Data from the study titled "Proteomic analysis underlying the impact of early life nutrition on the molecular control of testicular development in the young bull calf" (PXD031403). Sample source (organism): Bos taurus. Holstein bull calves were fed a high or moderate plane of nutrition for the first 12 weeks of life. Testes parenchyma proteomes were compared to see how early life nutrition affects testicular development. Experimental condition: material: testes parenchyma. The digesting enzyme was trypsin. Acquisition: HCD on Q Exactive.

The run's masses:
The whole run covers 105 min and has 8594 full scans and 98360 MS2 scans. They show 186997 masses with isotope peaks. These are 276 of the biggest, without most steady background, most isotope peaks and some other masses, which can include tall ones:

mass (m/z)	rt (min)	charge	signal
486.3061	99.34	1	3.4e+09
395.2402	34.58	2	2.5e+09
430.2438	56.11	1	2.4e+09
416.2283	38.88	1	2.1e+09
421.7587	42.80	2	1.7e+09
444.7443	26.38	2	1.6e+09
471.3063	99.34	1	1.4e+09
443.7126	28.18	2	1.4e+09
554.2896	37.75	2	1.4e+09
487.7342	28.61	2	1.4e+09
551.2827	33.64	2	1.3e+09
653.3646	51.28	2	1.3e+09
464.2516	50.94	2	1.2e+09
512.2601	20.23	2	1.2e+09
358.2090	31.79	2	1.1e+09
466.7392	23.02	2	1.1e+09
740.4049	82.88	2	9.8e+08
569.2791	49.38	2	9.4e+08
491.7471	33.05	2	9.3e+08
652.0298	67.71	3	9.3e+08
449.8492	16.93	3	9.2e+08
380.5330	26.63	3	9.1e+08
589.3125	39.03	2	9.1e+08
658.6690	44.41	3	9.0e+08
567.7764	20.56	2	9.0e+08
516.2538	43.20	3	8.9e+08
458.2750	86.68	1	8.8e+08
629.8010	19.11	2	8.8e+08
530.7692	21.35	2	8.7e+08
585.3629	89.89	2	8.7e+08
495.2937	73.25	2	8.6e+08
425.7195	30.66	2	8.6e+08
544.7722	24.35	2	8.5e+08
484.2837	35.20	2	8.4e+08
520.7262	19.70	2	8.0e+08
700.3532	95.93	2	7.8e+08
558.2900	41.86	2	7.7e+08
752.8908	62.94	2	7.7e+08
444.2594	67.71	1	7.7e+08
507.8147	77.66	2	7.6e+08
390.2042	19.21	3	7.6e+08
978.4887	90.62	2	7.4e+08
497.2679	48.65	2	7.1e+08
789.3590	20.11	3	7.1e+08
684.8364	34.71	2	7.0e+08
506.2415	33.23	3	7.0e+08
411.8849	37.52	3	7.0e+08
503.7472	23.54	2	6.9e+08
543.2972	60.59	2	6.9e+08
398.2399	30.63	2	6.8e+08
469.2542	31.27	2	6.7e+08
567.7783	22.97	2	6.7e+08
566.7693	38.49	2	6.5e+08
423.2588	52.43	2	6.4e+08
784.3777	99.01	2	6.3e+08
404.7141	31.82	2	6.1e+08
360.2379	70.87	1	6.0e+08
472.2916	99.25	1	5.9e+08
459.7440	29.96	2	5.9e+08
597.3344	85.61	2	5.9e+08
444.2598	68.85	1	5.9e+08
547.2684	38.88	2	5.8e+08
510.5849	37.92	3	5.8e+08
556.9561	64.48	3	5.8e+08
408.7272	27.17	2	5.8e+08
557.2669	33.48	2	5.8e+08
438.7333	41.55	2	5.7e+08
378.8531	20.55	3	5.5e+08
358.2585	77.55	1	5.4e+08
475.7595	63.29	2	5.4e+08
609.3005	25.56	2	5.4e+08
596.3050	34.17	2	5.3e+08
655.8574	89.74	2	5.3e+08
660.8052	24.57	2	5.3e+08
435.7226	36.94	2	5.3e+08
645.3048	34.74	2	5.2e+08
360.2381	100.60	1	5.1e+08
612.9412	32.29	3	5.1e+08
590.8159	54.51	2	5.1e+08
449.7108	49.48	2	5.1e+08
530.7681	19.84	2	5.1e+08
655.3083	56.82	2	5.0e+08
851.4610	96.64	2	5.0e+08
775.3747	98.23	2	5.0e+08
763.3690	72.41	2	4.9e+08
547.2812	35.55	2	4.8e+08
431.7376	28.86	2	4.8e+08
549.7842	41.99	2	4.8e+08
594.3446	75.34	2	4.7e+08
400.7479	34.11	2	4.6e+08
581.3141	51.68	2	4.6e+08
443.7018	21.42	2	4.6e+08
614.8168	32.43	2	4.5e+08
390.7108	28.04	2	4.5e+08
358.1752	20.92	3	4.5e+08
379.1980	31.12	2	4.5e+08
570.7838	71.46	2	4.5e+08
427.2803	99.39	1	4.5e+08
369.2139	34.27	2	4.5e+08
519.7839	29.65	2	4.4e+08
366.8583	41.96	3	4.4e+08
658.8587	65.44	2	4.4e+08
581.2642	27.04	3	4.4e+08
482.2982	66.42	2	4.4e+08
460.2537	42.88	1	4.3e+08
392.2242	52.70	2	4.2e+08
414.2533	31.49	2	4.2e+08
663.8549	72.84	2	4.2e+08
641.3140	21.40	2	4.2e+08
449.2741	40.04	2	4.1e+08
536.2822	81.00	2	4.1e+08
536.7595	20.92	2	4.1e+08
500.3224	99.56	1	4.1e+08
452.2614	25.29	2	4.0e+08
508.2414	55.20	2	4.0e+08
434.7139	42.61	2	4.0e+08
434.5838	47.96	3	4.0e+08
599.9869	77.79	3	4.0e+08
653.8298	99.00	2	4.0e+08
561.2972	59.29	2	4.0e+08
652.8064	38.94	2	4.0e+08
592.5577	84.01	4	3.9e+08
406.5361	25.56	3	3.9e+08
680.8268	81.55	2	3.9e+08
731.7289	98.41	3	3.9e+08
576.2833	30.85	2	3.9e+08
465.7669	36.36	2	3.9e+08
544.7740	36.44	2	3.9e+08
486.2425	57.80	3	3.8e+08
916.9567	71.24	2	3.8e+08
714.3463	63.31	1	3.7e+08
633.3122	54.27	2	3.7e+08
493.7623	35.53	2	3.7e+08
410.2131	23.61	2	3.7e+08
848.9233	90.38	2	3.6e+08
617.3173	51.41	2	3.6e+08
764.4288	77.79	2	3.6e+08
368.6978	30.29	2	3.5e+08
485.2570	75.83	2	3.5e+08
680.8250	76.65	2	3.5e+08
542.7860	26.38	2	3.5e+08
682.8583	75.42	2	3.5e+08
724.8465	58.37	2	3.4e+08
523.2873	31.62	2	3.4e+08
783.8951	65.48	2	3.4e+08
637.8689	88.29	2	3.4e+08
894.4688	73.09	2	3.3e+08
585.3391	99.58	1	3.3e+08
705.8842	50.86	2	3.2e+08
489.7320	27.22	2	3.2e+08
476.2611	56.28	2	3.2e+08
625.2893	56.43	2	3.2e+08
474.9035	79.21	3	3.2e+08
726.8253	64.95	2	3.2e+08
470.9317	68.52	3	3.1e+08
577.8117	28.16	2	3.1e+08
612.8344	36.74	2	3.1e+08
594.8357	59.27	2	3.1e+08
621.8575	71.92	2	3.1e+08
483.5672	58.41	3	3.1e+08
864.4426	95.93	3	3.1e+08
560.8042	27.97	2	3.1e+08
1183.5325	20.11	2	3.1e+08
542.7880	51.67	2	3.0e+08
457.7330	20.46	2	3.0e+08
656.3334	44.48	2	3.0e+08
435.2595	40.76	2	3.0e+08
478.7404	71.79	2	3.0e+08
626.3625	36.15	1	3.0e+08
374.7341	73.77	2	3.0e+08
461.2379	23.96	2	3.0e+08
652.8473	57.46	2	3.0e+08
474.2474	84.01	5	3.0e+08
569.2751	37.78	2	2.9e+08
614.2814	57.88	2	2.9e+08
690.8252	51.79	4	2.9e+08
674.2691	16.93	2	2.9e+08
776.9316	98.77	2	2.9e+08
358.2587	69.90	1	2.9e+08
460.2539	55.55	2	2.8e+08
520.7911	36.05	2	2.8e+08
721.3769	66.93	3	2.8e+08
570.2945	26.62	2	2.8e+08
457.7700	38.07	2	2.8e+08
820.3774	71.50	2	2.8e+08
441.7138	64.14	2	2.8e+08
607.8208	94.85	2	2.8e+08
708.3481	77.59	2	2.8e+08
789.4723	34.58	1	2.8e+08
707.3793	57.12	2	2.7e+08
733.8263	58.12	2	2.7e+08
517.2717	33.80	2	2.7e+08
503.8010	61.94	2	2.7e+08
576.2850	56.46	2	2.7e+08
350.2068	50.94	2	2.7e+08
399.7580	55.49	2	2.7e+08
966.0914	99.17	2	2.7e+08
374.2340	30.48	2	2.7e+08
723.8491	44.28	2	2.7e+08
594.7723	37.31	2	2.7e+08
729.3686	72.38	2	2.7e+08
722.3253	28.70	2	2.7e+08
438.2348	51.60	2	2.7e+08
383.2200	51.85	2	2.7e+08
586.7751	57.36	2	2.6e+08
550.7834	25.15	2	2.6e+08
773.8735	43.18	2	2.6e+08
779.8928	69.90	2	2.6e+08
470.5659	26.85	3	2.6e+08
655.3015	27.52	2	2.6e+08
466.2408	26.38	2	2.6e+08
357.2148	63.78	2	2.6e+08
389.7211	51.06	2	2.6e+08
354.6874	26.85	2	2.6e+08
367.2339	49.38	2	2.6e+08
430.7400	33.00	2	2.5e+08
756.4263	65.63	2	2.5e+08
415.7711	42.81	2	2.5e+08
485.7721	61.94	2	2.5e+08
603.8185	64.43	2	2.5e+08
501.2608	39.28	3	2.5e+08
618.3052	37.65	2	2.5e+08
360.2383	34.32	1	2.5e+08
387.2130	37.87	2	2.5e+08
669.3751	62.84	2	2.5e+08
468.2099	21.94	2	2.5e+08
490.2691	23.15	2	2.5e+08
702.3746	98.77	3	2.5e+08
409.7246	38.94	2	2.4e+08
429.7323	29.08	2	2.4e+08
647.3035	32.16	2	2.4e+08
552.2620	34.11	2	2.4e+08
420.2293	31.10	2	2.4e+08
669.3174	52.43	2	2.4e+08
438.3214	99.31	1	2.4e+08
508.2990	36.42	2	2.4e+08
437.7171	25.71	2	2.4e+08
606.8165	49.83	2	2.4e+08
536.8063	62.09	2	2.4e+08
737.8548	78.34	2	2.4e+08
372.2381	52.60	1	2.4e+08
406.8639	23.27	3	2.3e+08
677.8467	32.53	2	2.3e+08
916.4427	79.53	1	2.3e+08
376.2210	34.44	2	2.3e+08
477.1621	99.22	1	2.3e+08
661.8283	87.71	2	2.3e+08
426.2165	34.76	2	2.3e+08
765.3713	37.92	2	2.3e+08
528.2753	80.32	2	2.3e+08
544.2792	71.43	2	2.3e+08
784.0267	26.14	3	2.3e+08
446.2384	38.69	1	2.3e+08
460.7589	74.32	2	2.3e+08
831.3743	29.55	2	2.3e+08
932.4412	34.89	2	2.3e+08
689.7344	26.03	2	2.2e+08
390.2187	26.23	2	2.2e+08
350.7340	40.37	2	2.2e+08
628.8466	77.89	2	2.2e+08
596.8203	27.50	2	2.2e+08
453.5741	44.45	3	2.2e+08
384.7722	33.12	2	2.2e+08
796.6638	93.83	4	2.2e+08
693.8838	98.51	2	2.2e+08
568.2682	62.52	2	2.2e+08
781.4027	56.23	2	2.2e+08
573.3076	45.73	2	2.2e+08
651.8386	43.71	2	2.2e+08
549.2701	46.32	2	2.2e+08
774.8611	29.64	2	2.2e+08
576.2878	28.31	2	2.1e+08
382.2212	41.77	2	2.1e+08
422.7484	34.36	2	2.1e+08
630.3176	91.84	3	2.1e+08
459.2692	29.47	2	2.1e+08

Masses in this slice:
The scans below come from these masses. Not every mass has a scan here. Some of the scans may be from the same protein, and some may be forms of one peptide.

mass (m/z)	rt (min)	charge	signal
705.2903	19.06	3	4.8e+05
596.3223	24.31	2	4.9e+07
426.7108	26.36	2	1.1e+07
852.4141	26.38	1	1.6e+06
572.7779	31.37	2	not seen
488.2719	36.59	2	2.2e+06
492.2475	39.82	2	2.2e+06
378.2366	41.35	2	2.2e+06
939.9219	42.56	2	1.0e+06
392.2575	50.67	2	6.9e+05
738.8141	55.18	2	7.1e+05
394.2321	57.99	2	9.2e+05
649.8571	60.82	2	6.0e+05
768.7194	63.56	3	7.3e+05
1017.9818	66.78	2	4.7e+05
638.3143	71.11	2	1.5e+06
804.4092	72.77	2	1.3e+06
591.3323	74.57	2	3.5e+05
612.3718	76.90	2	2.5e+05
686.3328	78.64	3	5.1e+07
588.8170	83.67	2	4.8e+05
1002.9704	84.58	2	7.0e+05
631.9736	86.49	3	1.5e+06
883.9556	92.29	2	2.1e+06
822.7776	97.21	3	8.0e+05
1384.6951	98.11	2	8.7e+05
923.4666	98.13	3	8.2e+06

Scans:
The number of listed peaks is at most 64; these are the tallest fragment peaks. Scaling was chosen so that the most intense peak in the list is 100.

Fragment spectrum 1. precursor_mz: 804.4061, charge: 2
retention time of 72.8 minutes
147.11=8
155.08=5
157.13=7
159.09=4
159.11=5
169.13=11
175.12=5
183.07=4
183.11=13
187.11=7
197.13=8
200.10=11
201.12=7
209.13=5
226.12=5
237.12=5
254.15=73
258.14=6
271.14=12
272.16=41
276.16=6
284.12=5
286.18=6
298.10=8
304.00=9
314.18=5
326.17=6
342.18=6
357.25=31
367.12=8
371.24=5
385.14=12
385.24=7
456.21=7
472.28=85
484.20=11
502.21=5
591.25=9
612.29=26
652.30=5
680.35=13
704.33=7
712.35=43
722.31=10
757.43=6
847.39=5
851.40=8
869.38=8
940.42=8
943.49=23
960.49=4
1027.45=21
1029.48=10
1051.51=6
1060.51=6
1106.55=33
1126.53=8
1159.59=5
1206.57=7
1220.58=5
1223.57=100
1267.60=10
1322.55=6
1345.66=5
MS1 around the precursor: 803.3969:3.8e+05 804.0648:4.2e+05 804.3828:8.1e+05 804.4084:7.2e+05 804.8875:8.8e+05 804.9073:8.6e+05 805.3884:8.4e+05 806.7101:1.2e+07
Labelled peaks: 1223.57 y11; 254.15 b3-H2O; 272.16 b3; 357.25 a4; 612.29 y11++; 1027.45 y9; 183.11 b2-H2O; 722.31 y6; 940.42 y8; 1126.53 y10; 147.11 y1; 869.38 y7; 385.24 b4; 201.12 b2; 258.14 internal VSA
Sequence: LSAIPVSAFC(cam)NAETK
Reliability: probable, 95%
From: Kynurenine aminotransferase 3 (A0AAF6YGX9)

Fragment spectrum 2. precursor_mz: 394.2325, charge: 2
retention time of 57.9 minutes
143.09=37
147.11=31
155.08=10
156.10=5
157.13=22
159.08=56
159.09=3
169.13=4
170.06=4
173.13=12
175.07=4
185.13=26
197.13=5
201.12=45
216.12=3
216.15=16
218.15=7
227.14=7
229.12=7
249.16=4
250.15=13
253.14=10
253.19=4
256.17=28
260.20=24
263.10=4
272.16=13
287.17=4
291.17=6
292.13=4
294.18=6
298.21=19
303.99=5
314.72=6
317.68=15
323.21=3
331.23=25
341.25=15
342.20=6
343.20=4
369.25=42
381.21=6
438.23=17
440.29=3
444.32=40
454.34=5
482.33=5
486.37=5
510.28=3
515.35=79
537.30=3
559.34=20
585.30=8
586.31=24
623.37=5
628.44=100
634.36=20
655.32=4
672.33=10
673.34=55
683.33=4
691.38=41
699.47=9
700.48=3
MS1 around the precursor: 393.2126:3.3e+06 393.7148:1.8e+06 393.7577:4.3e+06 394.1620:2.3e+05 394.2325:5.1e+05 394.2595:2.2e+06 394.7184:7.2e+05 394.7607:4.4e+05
Labelled peaks: 201.12 a2; 444.32 y4; 147.11 y1; 331.23 y3; 559.34 y5; 218.15 y2; 229.12 b2
Sequence: DIDLLAK
Reliability: probable, 95%
From: Protein polybromo-1 (PBRM1, A0A3Q1LHD2)
Probably co-isolated: SALALAIK/2 at m/z 393.76, with 159.08 b2; 260.20 y2; 272.16 b3; 343.20 b4; 515.35 y5; 628.44 y6; 699.47 y7

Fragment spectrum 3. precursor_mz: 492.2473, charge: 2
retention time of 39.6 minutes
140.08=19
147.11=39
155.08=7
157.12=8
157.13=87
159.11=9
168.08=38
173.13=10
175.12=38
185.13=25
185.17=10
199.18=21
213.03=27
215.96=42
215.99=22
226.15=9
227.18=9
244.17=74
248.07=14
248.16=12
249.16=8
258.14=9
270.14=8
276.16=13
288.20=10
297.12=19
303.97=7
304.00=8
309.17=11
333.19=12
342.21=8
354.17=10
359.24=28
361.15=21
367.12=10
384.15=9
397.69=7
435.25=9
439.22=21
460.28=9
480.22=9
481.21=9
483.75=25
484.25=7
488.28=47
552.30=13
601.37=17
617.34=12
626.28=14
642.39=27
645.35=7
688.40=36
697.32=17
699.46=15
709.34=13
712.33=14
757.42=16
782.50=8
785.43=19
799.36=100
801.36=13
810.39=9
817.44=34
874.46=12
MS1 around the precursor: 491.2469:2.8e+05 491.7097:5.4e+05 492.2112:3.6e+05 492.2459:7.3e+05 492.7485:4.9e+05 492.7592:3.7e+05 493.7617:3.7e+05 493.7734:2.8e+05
Labelled peaks: 799.36 y6; 157.13 a2; 244.17 a3; 147.11 y1; 185.13 b2; 361.15 internal LSC(cam); 439.22 y3; 712.33 y5; 552.30 y4; 276.16 y2; 258.14 y2-H2O
Sequence: ALSC(cam)LYEK
Reliability: confident, 99%
From: Kynurenine aminotransferase 3 (A0AAF6YGX9)

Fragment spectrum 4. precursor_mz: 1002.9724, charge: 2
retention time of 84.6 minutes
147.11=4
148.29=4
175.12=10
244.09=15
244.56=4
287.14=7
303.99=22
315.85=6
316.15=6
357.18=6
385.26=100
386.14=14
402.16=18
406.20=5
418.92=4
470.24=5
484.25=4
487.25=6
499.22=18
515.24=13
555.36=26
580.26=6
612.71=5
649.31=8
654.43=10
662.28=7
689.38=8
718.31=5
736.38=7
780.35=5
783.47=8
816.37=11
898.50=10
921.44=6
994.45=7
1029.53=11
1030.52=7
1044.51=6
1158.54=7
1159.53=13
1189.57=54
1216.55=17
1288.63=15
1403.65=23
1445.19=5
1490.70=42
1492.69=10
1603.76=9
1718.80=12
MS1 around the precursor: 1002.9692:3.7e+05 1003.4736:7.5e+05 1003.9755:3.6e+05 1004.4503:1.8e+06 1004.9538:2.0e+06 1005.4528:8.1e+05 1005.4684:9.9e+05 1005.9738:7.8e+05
Labelled peaks: 385.26 y3; 1189.57 y10; 1490.70 y13; 555.36 y5; 1403.65 y12; 402.16 b4; 244.09 internal QD; 1288.63 y11; 515.24 b5; 1718.80 y15; 1029.53 y9; 816.37 b8; 898.50 y8; 175.12 y1; 654.43 y6; 1603.76 y14; 783.47 y7; 994.45 parent-NH3++; 287.14 b3; 487.25 a5; 357.18 internal QDL; 316.15 internal DLS
Sequence: SAQDLSDVC(cam)MDEVGIPLR
Reliability: confident, 99%
From: Sorbin and SH3 domain containing 1 (SORBS1, A0A3Q1LRD5)

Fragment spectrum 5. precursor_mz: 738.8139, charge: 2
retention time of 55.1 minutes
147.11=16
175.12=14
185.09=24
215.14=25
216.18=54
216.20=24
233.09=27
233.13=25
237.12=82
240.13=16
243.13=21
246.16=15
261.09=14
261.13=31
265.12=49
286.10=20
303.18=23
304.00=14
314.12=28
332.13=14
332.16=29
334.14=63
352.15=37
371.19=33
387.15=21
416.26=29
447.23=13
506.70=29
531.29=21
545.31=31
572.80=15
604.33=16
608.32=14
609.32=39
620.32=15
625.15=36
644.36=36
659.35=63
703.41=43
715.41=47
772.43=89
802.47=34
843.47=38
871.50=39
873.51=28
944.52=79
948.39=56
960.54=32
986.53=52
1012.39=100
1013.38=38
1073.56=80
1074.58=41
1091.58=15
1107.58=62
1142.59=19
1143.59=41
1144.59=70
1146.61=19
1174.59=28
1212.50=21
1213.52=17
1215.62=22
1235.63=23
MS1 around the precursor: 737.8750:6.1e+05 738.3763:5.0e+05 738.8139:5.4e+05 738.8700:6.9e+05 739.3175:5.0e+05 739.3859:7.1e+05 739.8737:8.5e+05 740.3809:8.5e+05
Labelled peaks: 1012.39 y8; 237.12 a2; 334.14 b3-H2O; 948.39 y8-CH4SO; 265.12 b2; 352.15 b3; 506.70 y8++; 1212.50 y10; 147.11 y1; 447.23 b4-H2O
Sequence: TYSLPEDDDFM(ox)K
Reliability: probable, 90%
From: Coiled-coil domain-containing protein 93 (CCDC93, A0AAA9RRF6)
Probably co-isolated: EMAANSAVVQDITK/2 at m/z 738.87, with 261.09 b2; 332.13 b3; 604.33 y5; 802.47 y7; 873.51 y8; 960.54 y9; 1074.58 y10

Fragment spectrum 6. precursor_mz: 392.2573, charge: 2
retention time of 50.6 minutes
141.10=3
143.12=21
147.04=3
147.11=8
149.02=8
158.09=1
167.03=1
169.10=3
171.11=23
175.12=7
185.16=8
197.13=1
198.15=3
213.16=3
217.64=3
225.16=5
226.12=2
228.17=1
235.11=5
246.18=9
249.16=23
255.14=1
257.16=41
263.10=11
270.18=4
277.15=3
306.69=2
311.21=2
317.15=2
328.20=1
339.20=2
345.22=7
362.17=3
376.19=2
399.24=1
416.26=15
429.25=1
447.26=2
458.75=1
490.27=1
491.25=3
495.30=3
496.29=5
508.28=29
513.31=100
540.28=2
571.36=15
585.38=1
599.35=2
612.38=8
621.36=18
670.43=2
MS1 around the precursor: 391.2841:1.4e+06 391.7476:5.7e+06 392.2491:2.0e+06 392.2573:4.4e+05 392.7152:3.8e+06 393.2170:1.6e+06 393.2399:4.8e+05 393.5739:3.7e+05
Labelled peaks: 571.36 y5; 185.16 a2; 175.12 y1; 213.16 b2; 670.43 y6; 158.09 y1-NH3; 255.14 y2-NH3
Sequence: IVSVLPR
Reliability: possible, 40%
From: Coiled-coil domain-containing protein 93 (CCDC93, A0AAA9RRF6), if the peptide is right

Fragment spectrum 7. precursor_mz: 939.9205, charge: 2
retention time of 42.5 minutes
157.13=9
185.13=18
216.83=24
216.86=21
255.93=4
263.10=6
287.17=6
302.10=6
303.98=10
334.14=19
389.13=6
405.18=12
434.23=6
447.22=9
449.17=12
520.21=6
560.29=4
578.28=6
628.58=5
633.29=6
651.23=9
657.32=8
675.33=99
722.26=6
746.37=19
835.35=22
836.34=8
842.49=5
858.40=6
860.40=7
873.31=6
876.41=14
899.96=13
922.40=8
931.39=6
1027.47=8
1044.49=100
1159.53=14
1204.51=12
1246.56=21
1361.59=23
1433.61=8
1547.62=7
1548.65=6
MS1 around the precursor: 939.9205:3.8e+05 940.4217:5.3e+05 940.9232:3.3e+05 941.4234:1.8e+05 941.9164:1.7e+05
Labelled peaks: 1044.49 y11; 675.33 y7; 1361.59 y14; 835.35 b8; 1246.56 y13; 746.37 y8; 334.14 internal AFD; 185.13 b2; 1159.53 y12; 449.17 internal FDAD; 405.18 internal AFDA; 1204.51 b12; 447.22 b4; 157.13 a2; 1027.47 y11-NH3; 657.32 y7-H2O; 860.40 y9; 1547.62 y16; 263.10 internal FD; 633.29 b6; 578.28 y6; 302.10 internal DAD; 389.13 internal DADS; 434.23 y4; 931.39 parent-NH3++
Sequence: IAFDADSDPSNAPGSGTEK
Reliability: confident, 99%
From: Engulfment and cell motility protein 2 (ELMO2, A4FUD6)

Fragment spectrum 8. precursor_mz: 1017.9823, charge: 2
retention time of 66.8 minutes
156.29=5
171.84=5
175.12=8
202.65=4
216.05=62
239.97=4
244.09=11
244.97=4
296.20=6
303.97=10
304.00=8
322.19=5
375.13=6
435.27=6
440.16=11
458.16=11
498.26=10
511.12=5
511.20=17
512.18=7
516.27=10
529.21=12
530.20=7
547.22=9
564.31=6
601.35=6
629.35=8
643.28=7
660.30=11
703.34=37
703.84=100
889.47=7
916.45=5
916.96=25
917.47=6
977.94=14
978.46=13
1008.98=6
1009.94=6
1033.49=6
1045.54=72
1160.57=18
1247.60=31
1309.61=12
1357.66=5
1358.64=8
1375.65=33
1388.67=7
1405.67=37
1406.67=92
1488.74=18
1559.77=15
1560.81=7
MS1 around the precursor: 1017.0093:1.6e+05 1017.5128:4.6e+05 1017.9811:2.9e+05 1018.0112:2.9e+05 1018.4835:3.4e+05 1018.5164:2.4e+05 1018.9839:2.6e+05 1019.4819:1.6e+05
Labelled peaks: 1045.54 y8; 1375.65 y11; 1247.60 y10; 1488.74 y12; 1160.57 y9; 1559.77 y13; 529.21 b5-H2O; 660.30 b6; 244.09 b2; 458.16 b4-H2O; 547.22 b5; 1358.64 y11-NH3; 175.12 y1; 643.28 b6-NH3; 530.20 b5-NH3; 435.27 y3; 1008.98 parent-H2O++; 564.31 y4; 375.13 b3; 1357.66 y11-H2O; 322.19 y2
Sequence: ENMTALQSDPQQQELFR
Reliability: confident, 98%
From: Very long-chain specific acyl-CoA dehydrogenase, mitochondrial (ACADVL, P48818)

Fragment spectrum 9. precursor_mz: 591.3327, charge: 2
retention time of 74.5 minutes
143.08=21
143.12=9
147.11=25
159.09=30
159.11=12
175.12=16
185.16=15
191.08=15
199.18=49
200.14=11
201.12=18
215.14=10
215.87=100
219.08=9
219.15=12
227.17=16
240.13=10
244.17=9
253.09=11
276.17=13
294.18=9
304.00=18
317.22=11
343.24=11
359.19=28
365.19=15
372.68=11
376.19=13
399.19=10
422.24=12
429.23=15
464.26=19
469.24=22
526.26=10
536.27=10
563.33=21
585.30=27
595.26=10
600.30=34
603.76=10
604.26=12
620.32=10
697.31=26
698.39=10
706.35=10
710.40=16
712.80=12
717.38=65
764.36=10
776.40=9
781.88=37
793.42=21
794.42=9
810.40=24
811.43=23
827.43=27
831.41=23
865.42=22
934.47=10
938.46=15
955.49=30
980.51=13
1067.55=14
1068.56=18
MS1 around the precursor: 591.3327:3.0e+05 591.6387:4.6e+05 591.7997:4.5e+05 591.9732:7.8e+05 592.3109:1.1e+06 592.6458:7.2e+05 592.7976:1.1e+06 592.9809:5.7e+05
Labelled peaks: 199.18 a2; 955.49 y7; 585.30 y4; 827.43 y6; 147.11 y1; 810.40 y6-NH3; 469.24 y7-H2O++; 1068.56 y8; 227.17 b2; 938.46 y7-NH3; 422.24 y3; 698.39 y5; 294.18 y2
Sequence: ILQELYQFK
Reliability: confident, 99%
From: Chromosome 20 C5orf22 homolog (C20H5orf22, A0AAA9T723)

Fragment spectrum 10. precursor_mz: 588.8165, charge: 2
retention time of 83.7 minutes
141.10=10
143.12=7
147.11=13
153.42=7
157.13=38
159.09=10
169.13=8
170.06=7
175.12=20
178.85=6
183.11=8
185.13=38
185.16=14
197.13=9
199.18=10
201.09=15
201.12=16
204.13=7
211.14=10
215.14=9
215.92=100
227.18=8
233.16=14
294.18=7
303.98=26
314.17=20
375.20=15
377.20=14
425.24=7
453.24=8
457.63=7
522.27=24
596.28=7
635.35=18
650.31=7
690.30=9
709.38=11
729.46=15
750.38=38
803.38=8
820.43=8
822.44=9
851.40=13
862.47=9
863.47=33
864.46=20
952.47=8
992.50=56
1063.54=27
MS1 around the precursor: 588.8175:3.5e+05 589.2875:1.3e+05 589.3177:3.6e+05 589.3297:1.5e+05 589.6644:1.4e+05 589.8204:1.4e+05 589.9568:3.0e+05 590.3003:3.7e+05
Labelled peaks: 992.50 y8; 157.13 a2; 185.13 b2; 750.38 y6; 863.47 y7; 1063.54 y9; 522.27 y4; 175.12 y1; 314.17 b3; 635.35 y5; 201.09 internal AE; 375.20 y3
Sequence: IAELDLFAER
Reliability: confident, 99%
From: Spectrin alpha chain, erythrocytic 1 (SPTA1, A0A9E7V607)

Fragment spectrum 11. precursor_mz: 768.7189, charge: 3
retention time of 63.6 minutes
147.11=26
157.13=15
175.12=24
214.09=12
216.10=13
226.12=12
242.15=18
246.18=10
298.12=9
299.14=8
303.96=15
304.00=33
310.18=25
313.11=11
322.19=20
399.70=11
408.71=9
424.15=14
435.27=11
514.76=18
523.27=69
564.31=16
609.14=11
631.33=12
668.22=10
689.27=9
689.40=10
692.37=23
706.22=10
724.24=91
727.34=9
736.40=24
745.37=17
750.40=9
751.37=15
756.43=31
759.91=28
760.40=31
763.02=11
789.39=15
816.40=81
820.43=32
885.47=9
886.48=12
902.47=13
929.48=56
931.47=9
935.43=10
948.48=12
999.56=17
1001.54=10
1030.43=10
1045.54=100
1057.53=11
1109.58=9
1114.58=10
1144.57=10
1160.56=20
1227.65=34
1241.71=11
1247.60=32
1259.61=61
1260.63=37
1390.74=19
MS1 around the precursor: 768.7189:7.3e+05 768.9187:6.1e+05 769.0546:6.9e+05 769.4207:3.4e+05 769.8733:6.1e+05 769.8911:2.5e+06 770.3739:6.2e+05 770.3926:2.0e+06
Against scan 8, the neutral mass is about 269.18 Da heavier. Shared peaks include scan 8's y1, y2, y3, y4, y8, y9 and y10. Shifted by that mass: scan 8's b5 to 816.40 (b7 here), b6 to 929.48 (b8 here).
Labelled peaks: 1045.54 y8; 816.40 b7; 523.27 y8++; 1259.61 b11; 929.48 b8; 1247.60 y10; 820.43 y6; 175.12 y1; 692.37 y5; 322.19 y2; 1160.56 y9; 242.15 internal LQ; 514.76 y8-NH3++; 745.37 b6; 564.31 y4; 216.10 internal QS; 226.12 internal PQ; 948.48 y7; 399.70 b7-H2O++; 435.27 y3; 1057.53 b9; 1144.57 b10; 935.43 b16++; 408.71 b7++; 931.47 y7-NH3
Sequence: IRENMTALQSDPQQQELFR
Reliability: confident, 99%
From: Very long-chain specific acyl-CoA dehydrogenase, mitochondrial (ACADVL, P48818)

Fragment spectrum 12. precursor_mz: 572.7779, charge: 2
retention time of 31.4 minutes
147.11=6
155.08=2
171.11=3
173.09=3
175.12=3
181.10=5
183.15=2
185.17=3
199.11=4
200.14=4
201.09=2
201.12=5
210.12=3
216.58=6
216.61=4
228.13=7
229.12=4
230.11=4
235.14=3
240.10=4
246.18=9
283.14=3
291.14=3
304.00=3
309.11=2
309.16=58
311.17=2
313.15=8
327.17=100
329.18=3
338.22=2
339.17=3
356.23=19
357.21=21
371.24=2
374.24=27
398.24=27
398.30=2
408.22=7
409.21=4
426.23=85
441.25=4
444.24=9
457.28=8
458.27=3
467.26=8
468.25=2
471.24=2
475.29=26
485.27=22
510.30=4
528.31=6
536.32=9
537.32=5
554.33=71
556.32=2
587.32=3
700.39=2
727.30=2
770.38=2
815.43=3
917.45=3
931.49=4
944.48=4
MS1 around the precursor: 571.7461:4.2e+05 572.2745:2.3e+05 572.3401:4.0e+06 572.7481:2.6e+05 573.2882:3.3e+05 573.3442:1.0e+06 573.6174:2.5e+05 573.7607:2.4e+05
Labelled peaks: 408.22 y7++; 944.48 y8; 815.43 y7; 173.09 a2; 175.12 y1; 587.32 y5; 201.09 b2; 371.24 y3; 700.39 y6
Sequence: AEEDLSEPVR
Reliability: probable, 85%
From: Spectrin alpha chain, erythrocytic 1 (SPTA1, A0A9E7V607)

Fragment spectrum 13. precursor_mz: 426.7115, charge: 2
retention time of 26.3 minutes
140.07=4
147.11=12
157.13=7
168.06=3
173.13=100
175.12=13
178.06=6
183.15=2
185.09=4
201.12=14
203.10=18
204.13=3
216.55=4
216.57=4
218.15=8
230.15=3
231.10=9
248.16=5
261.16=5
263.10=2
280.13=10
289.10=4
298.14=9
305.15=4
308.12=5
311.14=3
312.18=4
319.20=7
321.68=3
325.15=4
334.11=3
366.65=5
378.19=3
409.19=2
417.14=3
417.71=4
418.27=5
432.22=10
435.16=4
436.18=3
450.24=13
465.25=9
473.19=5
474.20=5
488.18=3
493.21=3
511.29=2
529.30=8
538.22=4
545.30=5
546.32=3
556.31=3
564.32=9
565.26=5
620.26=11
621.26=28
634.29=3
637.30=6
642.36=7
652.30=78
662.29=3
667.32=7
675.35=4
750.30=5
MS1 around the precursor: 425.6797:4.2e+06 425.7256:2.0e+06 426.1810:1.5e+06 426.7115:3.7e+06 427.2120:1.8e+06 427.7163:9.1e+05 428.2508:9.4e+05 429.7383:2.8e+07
Labelled peaks: 173.13 a2; 652.30 y6; 201.12 b2; 450.24 y4; 147.11 y1; 218.15 y2; 319.20 y3; 435.16 internal SDMT; 417.71 parent-H2O++; 634.29 y6-H2O; 334.11 internal SDM
Sequence: SLSDMTAK
Reliability: confident, 99%
From: ATP synthase peripheral stalk subunit OSCP, mitochondrial (ATP5PO, P13621)
Probably co-isolated: AAEHEVPLQER/3 at m/z 426.89, with 175.12 y1; 432.22 y3; 538.22 b5; 545.30 y4; 637.30 b6; 642.36 y5

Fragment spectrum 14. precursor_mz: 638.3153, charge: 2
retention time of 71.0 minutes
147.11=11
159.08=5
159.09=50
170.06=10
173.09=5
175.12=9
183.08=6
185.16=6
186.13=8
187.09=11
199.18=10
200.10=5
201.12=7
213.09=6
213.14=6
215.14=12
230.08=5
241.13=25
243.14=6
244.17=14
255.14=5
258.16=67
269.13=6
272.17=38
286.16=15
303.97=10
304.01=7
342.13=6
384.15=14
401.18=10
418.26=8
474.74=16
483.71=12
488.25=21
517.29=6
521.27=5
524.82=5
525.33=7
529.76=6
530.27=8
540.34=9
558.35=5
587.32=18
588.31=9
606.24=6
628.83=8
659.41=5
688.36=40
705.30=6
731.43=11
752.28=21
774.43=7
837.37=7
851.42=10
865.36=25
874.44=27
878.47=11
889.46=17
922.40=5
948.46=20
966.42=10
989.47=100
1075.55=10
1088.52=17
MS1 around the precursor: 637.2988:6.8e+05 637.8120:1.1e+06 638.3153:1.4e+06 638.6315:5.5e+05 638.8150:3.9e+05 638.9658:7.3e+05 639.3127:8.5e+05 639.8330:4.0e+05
Labelled peaks: 159.09 imm W; 889.46 y8; 147.11 y1; 1075.55 y9; 418.26 y4; 774.43 y7; 529.76 y9-NH3++; 183.08 b2-H2O; 659.41 y6; 173.09 a2
Sequence: EAWDDLQGLTK
Reliability: probable, 90%
From: Spectrin alpha chain, erythrocytic 1 (SPTA1, A0A9E7V607)
Probably co-isolated: WVDWTVSEPR/2 at m/z 637.81, with 175.12 y1; 272.17 y2; 286.16 b2; 401.18 b3; 488.25 y4; 688.36 y6; 874.44 y7; 989.47 y8

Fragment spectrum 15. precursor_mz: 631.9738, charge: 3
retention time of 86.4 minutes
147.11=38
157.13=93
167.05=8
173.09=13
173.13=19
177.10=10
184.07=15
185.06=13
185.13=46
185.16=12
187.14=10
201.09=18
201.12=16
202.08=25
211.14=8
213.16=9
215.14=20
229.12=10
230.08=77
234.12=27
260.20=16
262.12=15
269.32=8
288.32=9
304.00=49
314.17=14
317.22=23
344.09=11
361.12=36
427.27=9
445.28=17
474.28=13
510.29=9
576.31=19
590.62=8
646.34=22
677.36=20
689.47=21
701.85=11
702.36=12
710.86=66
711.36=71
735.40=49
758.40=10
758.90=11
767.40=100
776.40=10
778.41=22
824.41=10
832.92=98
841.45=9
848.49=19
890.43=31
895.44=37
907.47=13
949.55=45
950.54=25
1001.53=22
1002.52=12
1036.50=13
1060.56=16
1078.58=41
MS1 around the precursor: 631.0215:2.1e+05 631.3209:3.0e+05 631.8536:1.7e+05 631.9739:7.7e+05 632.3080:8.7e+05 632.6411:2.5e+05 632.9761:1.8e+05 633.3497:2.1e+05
Labelled peaks: 767.40 y13++; 832.92 y14++; 230.08 b2; 711.36 y12++ isotope; 710.86 y12++; 147.11 y1; 361.12 b3; 890.43 y15++; 202.08 a2; 317.22 y3; 646.34 y11++; 778.41 y7; 677.36 y6; 576.31 y5; 445.28 y4; 201.12 internal VE-CO; 260.20 y2; 907.47 y8; 1036.50 y9; 344.09 b3-NH3; 701.85 y12-H2O++; 758.90 y13-NH3++; 229.12 internal VE; 758.40 y13-H2O++; 824.41 y14-NH3++; 427.27 y4-H2O
Sequence: NDMLERVEETTMQGLK
Reliability: confident, 99%
From: Very long-chain specific acyl-CoA dehydrogenase, mitochondrial (ACADVL, P48818)
Probably co-isolated: ALETLNFDVIK/2 at m/z 631.85, with 185.13 b2; 314.17 b3; 735.40 y6; 848.49 y7; 1078.58 y9

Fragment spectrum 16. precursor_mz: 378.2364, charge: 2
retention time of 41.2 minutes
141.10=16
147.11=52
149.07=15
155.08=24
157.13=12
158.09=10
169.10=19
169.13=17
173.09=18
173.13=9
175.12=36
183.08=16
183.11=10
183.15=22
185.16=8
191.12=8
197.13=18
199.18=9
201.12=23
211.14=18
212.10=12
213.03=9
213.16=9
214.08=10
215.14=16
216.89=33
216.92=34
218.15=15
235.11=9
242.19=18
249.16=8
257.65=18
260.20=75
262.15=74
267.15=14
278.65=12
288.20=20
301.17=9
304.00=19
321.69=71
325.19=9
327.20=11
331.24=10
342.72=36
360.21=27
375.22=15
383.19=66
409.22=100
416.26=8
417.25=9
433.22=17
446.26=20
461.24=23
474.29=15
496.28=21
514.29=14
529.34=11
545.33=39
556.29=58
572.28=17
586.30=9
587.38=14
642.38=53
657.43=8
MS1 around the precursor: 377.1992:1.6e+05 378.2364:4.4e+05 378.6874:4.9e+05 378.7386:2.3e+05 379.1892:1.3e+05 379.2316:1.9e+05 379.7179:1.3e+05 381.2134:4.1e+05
Labelled peaks: 260.20 y2; 321.69 y6++; 383.19 internal PVAD; 642.38 y6; 147.11 y1; 545.33 y5; 183.15 a2; 496.28 b5; 446.26 y4; 242.19 y2-H2O; 211.14 b2; 375.22 y3
Sequence: IPVADIK
Reliability: possible, 50%
Next best: LPVADIK (possible, 50%)
The I/L forms fit the peaks equally well.
From: Engulfment and cell motility protein 2 (ELMO2, A4FUD6)

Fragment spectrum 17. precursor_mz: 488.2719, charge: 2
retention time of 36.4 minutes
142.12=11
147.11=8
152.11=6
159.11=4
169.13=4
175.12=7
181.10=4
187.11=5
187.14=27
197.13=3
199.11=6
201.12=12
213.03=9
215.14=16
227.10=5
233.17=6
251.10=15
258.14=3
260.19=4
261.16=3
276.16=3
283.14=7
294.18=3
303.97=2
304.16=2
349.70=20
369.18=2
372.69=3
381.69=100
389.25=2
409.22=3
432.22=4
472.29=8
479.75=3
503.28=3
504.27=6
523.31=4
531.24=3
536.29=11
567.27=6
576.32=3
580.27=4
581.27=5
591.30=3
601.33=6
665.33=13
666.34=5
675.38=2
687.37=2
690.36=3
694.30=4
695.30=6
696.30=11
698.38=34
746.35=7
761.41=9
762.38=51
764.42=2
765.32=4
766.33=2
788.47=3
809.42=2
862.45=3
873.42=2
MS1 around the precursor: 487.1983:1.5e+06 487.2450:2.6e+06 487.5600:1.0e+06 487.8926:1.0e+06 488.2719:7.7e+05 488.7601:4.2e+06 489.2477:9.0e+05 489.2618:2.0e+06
Labelled peaks: 187.14 a2; 215.14 b2; 761.41 y7; 147.11 y1; 260.19 y2; 862.45 y8; 690.36 y6; 591.30 y5; 479.75 parent-NH3++; 197.13 b2-H2O; 372.69 y7-NH3++
Sequence: LTAVESDLK
Reliability: confident, 99%
From: Collectin-12 (COLEC12, A6QP79)

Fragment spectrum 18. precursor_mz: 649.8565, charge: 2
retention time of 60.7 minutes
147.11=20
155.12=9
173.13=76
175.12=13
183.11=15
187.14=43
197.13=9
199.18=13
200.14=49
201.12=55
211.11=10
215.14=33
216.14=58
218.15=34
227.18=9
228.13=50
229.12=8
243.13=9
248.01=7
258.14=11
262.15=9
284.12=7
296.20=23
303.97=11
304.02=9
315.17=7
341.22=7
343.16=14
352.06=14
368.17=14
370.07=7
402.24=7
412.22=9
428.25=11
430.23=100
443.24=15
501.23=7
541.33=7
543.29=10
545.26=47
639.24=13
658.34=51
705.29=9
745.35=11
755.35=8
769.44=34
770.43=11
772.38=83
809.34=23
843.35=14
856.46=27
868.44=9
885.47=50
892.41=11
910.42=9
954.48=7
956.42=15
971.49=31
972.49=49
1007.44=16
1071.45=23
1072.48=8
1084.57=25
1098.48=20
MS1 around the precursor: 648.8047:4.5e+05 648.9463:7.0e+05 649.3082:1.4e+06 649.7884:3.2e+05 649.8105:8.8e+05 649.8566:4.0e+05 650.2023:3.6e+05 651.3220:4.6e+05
Labelled peaks: 187.14 a2; 769.44 y7; 215.14 b2; 971.49 y9; 856.46 y8; 1084.57 y10; 175.12 y1; 197.13 b2-H2O
Sequence: TLIDSPLNGNVR
Reliability: probable, 90%
From: a variant or close relative of Vascular cell adhesion protein 1 (VCAM1, A7MBB0)

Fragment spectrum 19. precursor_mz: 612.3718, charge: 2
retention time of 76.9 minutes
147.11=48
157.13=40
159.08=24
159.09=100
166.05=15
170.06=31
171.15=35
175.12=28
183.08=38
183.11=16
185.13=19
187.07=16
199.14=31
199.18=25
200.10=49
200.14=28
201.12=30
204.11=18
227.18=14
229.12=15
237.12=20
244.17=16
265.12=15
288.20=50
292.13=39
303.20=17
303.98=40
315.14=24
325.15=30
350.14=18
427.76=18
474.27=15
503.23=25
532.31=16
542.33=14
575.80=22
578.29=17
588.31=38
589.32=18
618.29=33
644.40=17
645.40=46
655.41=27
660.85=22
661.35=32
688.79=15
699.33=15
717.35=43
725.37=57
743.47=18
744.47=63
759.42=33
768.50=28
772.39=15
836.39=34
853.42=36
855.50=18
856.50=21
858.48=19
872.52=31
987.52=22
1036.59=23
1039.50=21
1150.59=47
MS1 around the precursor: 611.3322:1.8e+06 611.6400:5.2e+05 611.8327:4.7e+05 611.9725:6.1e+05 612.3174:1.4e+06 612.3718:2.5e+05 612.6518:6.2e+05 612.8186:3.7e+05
Labelled peaks: 147.11 y1; 201.12 a2; 325.15 b3-H2O; 768.50 y7; 655.41 y6; 244.17 y2; 229.12 b2; 542.33 y5
Sequence: EVNLIIQVAPK
Reliability: probable, 90%
From: Vascular cell adhesion protein 1 (VCAM1, A7MBB0)
Probably co-isolated: DAYQVILDGVK/2 at m/z 610.83, with 187.07 b2; 303.20 y3; 350.14 b3; 644.40 y6; 743.47 y7

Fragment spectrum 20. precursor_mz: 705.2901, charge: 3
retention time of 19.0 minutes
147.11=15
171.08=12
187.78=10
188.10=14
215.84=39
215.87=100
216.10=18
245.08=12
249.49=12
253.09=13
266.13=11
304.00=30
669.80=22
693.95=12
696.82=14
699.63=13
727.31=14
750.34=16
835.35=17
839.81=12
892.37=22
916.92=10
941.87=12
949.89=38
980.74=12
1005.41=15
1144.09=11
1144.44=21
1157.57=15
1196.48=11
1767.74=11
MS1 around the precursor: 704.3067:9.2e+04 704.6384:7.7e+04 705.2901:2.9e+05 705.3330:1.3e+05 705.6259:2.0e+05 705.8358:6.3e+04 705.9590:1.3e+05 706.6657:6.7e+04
Labelled peaks: 949.89 y16++; 892.37 y15++; 669.80 y11++; 216.10 b2; 835.35 y14++; 750.34 y6; 147.11 y1; 188.10 a2; 727.31 y12++
Sequence: NTDNSEDSRTEDSC(cam)NLEK
Reliability: probable, 90%
From: Protein polybromo-1 (PBRM1, A0A3Q1LHD2)

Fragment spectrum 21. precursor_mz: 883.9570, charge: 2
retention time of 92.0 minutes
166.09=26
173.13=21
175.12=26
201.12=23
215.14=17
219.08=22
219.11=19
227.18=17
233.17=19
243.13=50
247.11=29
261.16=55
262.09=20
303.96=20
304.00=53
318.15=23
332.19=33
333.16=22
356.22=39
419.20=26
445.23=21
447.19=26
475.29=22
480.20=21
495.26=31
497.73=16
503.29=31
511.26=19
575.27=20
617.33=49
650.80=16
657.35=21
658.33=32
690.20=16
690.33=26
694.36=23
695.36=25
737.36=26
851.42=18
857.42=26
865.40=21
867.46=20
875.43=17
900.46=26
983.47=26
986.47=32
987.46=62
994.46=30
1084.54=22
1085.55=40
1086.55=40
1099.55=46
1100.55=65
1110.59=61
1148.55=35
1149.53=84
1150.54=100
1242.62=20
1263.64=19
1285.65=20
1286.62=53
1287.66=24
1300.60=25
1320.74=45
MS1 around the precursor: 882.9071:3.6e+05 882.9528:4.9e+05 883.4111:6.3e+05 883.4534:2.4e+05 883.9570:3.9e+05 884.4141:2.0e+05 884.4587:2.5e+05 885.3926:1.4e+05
Labelled peaks: 1110.59 y10; 617.33 y5; 1320.74 y12; 247.11 b2; 419.20 a4; 447.19 b4; 900.46 y8; 318.15 b3
Sequence: VM(ox)AEPIPLPADPMELK
Reliability: probable, 90%
From: SURF1-like protein (SURF1, A0AAA9TQL6)

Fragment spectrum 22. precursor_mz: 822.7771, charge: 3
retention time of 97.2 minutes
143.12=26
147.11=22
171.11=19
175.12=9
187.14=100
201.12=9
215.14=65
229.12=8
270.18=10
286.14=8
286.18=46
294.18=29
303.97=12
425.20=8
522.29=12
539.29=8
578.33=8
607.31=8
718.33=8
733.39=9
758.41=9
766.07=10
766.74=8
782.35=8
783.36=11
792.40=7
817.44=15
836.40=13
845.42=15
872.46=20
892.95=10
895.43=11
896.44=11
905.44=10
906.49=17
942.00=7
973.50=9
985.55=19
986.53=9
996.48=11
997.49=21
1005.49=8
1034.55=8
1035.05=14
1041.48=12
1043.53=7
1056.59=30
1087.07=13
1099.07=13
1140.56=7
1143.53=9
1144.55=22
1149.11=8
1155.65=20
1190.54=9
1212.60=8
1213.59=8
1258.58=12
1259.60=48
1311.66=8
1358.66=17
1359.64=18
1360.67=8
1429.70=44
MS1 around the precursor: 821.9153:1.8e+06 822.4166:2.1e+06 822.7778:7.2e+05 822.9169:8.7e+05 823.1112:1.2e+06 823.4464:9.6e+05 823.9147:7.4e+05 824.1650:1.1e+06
Labelled peaks: 1056.59 y9; 294.18 y2; 143.12 a2; 147.11 y1; 872.46 y7; 1155.65 y10; 985.55 y8; 171.11 b2; 906.49 y16++; 1035.05 y19++ isotope; 1087.07 b21++; 1099.07 y20++; 522.29 y4; 270.18 b3; 766.07 y21+++; 758.41 y6; 578.33 y10++; 1311.66 b13; 1034.55 y19++; 1212.60 b12; 942.00 y17++; 792.40 b8
Sequence: GLVENAAHLGYSVVAINHVVEFK
Reliability: confident, 99%
From: Ribonuclease P protein subunit p30 (RPP30, Q3SZ21)
Probably co-isolated: TIAVDFTLEDIYDK/2 at m/z 821.92, with 215.14 b2; 286.18 b3; 425.20 y3; 782.35 y6; 895.43 y7; 996.48 y8; 1258.58 y10

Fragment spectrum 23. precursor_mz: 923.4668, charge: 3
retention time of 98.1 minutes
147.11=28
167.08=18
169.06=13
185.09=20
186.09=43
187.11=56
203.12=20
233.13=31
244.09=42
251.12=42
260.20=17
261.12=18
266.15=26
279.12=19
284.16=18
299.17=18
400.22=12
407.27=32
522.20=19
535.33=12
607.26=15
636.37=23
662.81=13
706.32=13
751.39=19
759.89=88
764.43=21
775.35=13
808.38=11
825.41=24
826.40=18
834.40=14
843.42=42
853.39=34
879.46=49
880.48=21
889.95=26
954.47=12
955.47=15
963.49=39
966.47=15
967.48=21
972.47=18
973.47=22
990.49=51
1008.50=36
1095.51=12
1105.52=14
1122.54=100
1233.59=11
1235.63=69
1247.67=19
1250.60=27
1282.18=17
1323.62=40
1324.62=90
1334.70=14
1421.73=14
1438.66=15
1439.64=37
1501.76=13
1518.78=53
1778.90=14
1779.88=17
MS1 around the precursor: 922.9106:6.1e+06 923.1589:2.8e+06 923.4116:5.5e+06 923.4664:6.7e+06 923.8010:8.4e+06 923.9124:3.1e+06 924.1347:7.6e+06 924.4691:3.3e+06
Labelled peaks: 1122.54 y9; 759.89 y13++; 1235.63 y10; 187.11 internal SV; 1518.78 y13; 990.49 b9; 879.46 y7; 186.09 b2; 843.42 b8; 244.09 internal DQ; 963.49 y16++; 1008.50 y8; 407.27 y3; 233.13 internal PY-CO; 147.11 y1; 1250.60 b11; 266.15 internal PSV-H2O; 889.95 y15++; 825.41 b8-H2O; 636.37 y5; 973.47 b9-NH3; 764.43 y6; 185.09 internal PS; 751.39 y13-NH3++; 261.12 internal PY; 972.47 b9-H2O; 284.16 internal PSV; 167.08 internal PS-H2O; 826.40 b8-NH3; 299.17 b3; 260.20 y2; 1105.52 y9-NH3; 1778.90 y15; 1421.73 y12; 1334.70 y11; 169.06 b2-NH3; 1501.76 y13-NH3; 400.22 b4; 535.33 y4
Sequence: GQLTTDQVFPYPSVLNEDQTQFLK
Reliability: confident, 99%
From: Very long-chain specific acyl-CoA dehydrogenase, mitochondrial (ACADVL, P48818)
Probably co-isolated: FMQDPMEIFVDDETK/2 at m/z 922.91, with 279.12 b2; 522.20 b4; 607.26 y5; 706.32 y6; 853.39 y7; 966.47 y8; 1323.62 y11

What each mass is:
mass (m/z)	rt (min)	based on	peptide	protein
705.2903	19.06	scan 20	NTDNSEDSRTEDSC(cam)NLEK	PBRM1
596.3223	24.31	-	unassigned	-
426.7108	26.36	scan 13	SLSDMTAK	ATP5PO
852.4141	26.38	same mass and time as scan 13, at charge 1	SLSDMTAK	ATP5PO
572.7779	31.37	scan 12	AEEDLSEPVR	SPTA1
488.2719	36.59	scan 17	LTAVESDLK	COLEC12
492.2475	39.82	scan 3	ALSC(cam)LYEK	Kynurenine aminotransferase 3 (A0AAF6YGX9)
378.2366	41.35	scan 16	IPVADIK (I or L uncertain)	ELMO2
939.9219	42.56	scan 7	IAFDADSDPSNAPGSGTEK	ELMO2
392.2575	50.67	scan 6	IVSVLPR (only a guess)	CCDC93, if the peptide is right
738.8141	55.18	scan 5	TYSLPEDDDFM(ox)K	CCDC93
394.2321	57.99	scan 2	DIDLLAK	PBRM1
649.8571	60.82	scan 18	TLIDSPLNGNVR	a variant or close relative of VCAM1
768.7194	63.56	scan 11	IRENMTALQSDPQQQELFR	ACADVL
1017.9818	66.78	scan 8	ENMTALQSDPQQQELFR	ACADVL
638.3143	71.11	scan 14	EAWDDLQGLTK	SPTA1
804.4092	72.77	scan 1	LSAIPVSAFC(cam)NAETK	Kynurenine aminotransferase 3 (A0AAF6YGX9)
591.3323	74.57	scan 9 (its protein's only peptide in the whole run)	ILQELYQFK	C20H5orf22 (rests on one peptide)
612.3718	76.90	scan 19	EVNLIIQVAPK	VCAM1
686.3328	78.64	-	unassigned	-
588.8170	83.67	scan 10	IAELDLFAER	SPTA1
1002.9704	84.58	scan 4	SAQDLSDVC(cam)MDEVGIPLR	SORBS1
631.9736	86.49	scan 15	NDMLERVEETTMQGLK	ACADVL
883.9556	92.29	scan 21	VM(ox)AEPIPLPADPMELK	SURF1
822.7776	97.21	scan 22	GLVENAAHLGYSVVAINHVVEFK	RPP30
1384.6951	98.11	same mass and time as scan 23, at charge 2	GQLTTDQVFPYPSVLNEDQTQFLK	ACADVL
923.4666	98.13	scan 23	GQLTTDQVFPYPSVLNEDQTQFLK	ACADVL

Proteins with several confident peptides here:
- Scans 1 and 3: 2 peptides of Kynurenine aminotransferase 3 (A0AAF6YGX9). These scans cover residues 694-701 and 993-1007 of its 1040 residues.
- Scans 2 and 20: 2 peptides of Protein polybromo-1 (PBRM1, A0A3Q1LHD2). These scans cover residues 251-257 and 1126-1143 of its 1703 residues.
- Scans 7 and 16: 2 peptides of Engulfment and cell motility protein 2 (ELMO2, A4FUD6). These scans cover residues 322-340 and 601-607 of its 720 residues.
- Scans 8, 11, 15 and 23: 4 peptides of Very long-chain specific acyl-CoA dehydrogenase, mitochondrial (ACADVL, P48818). These scans cover residues 80-103, 122-137 and 614-632 of its 655 residues.
- Scans 10, 12 and 14: 3 peptides of Spectrin alpha chain, erythrocytic 1 (SPTA1, A0A9E7V607). These scans cover residues 1260-1270, 1441-1450 and 2051-2060 of its 2408 residues.
- Scans 18 and 19: 2 peptides of Vascular cell adhesion protein 1 (VCAM1, A7MBB0) or of its close relatives.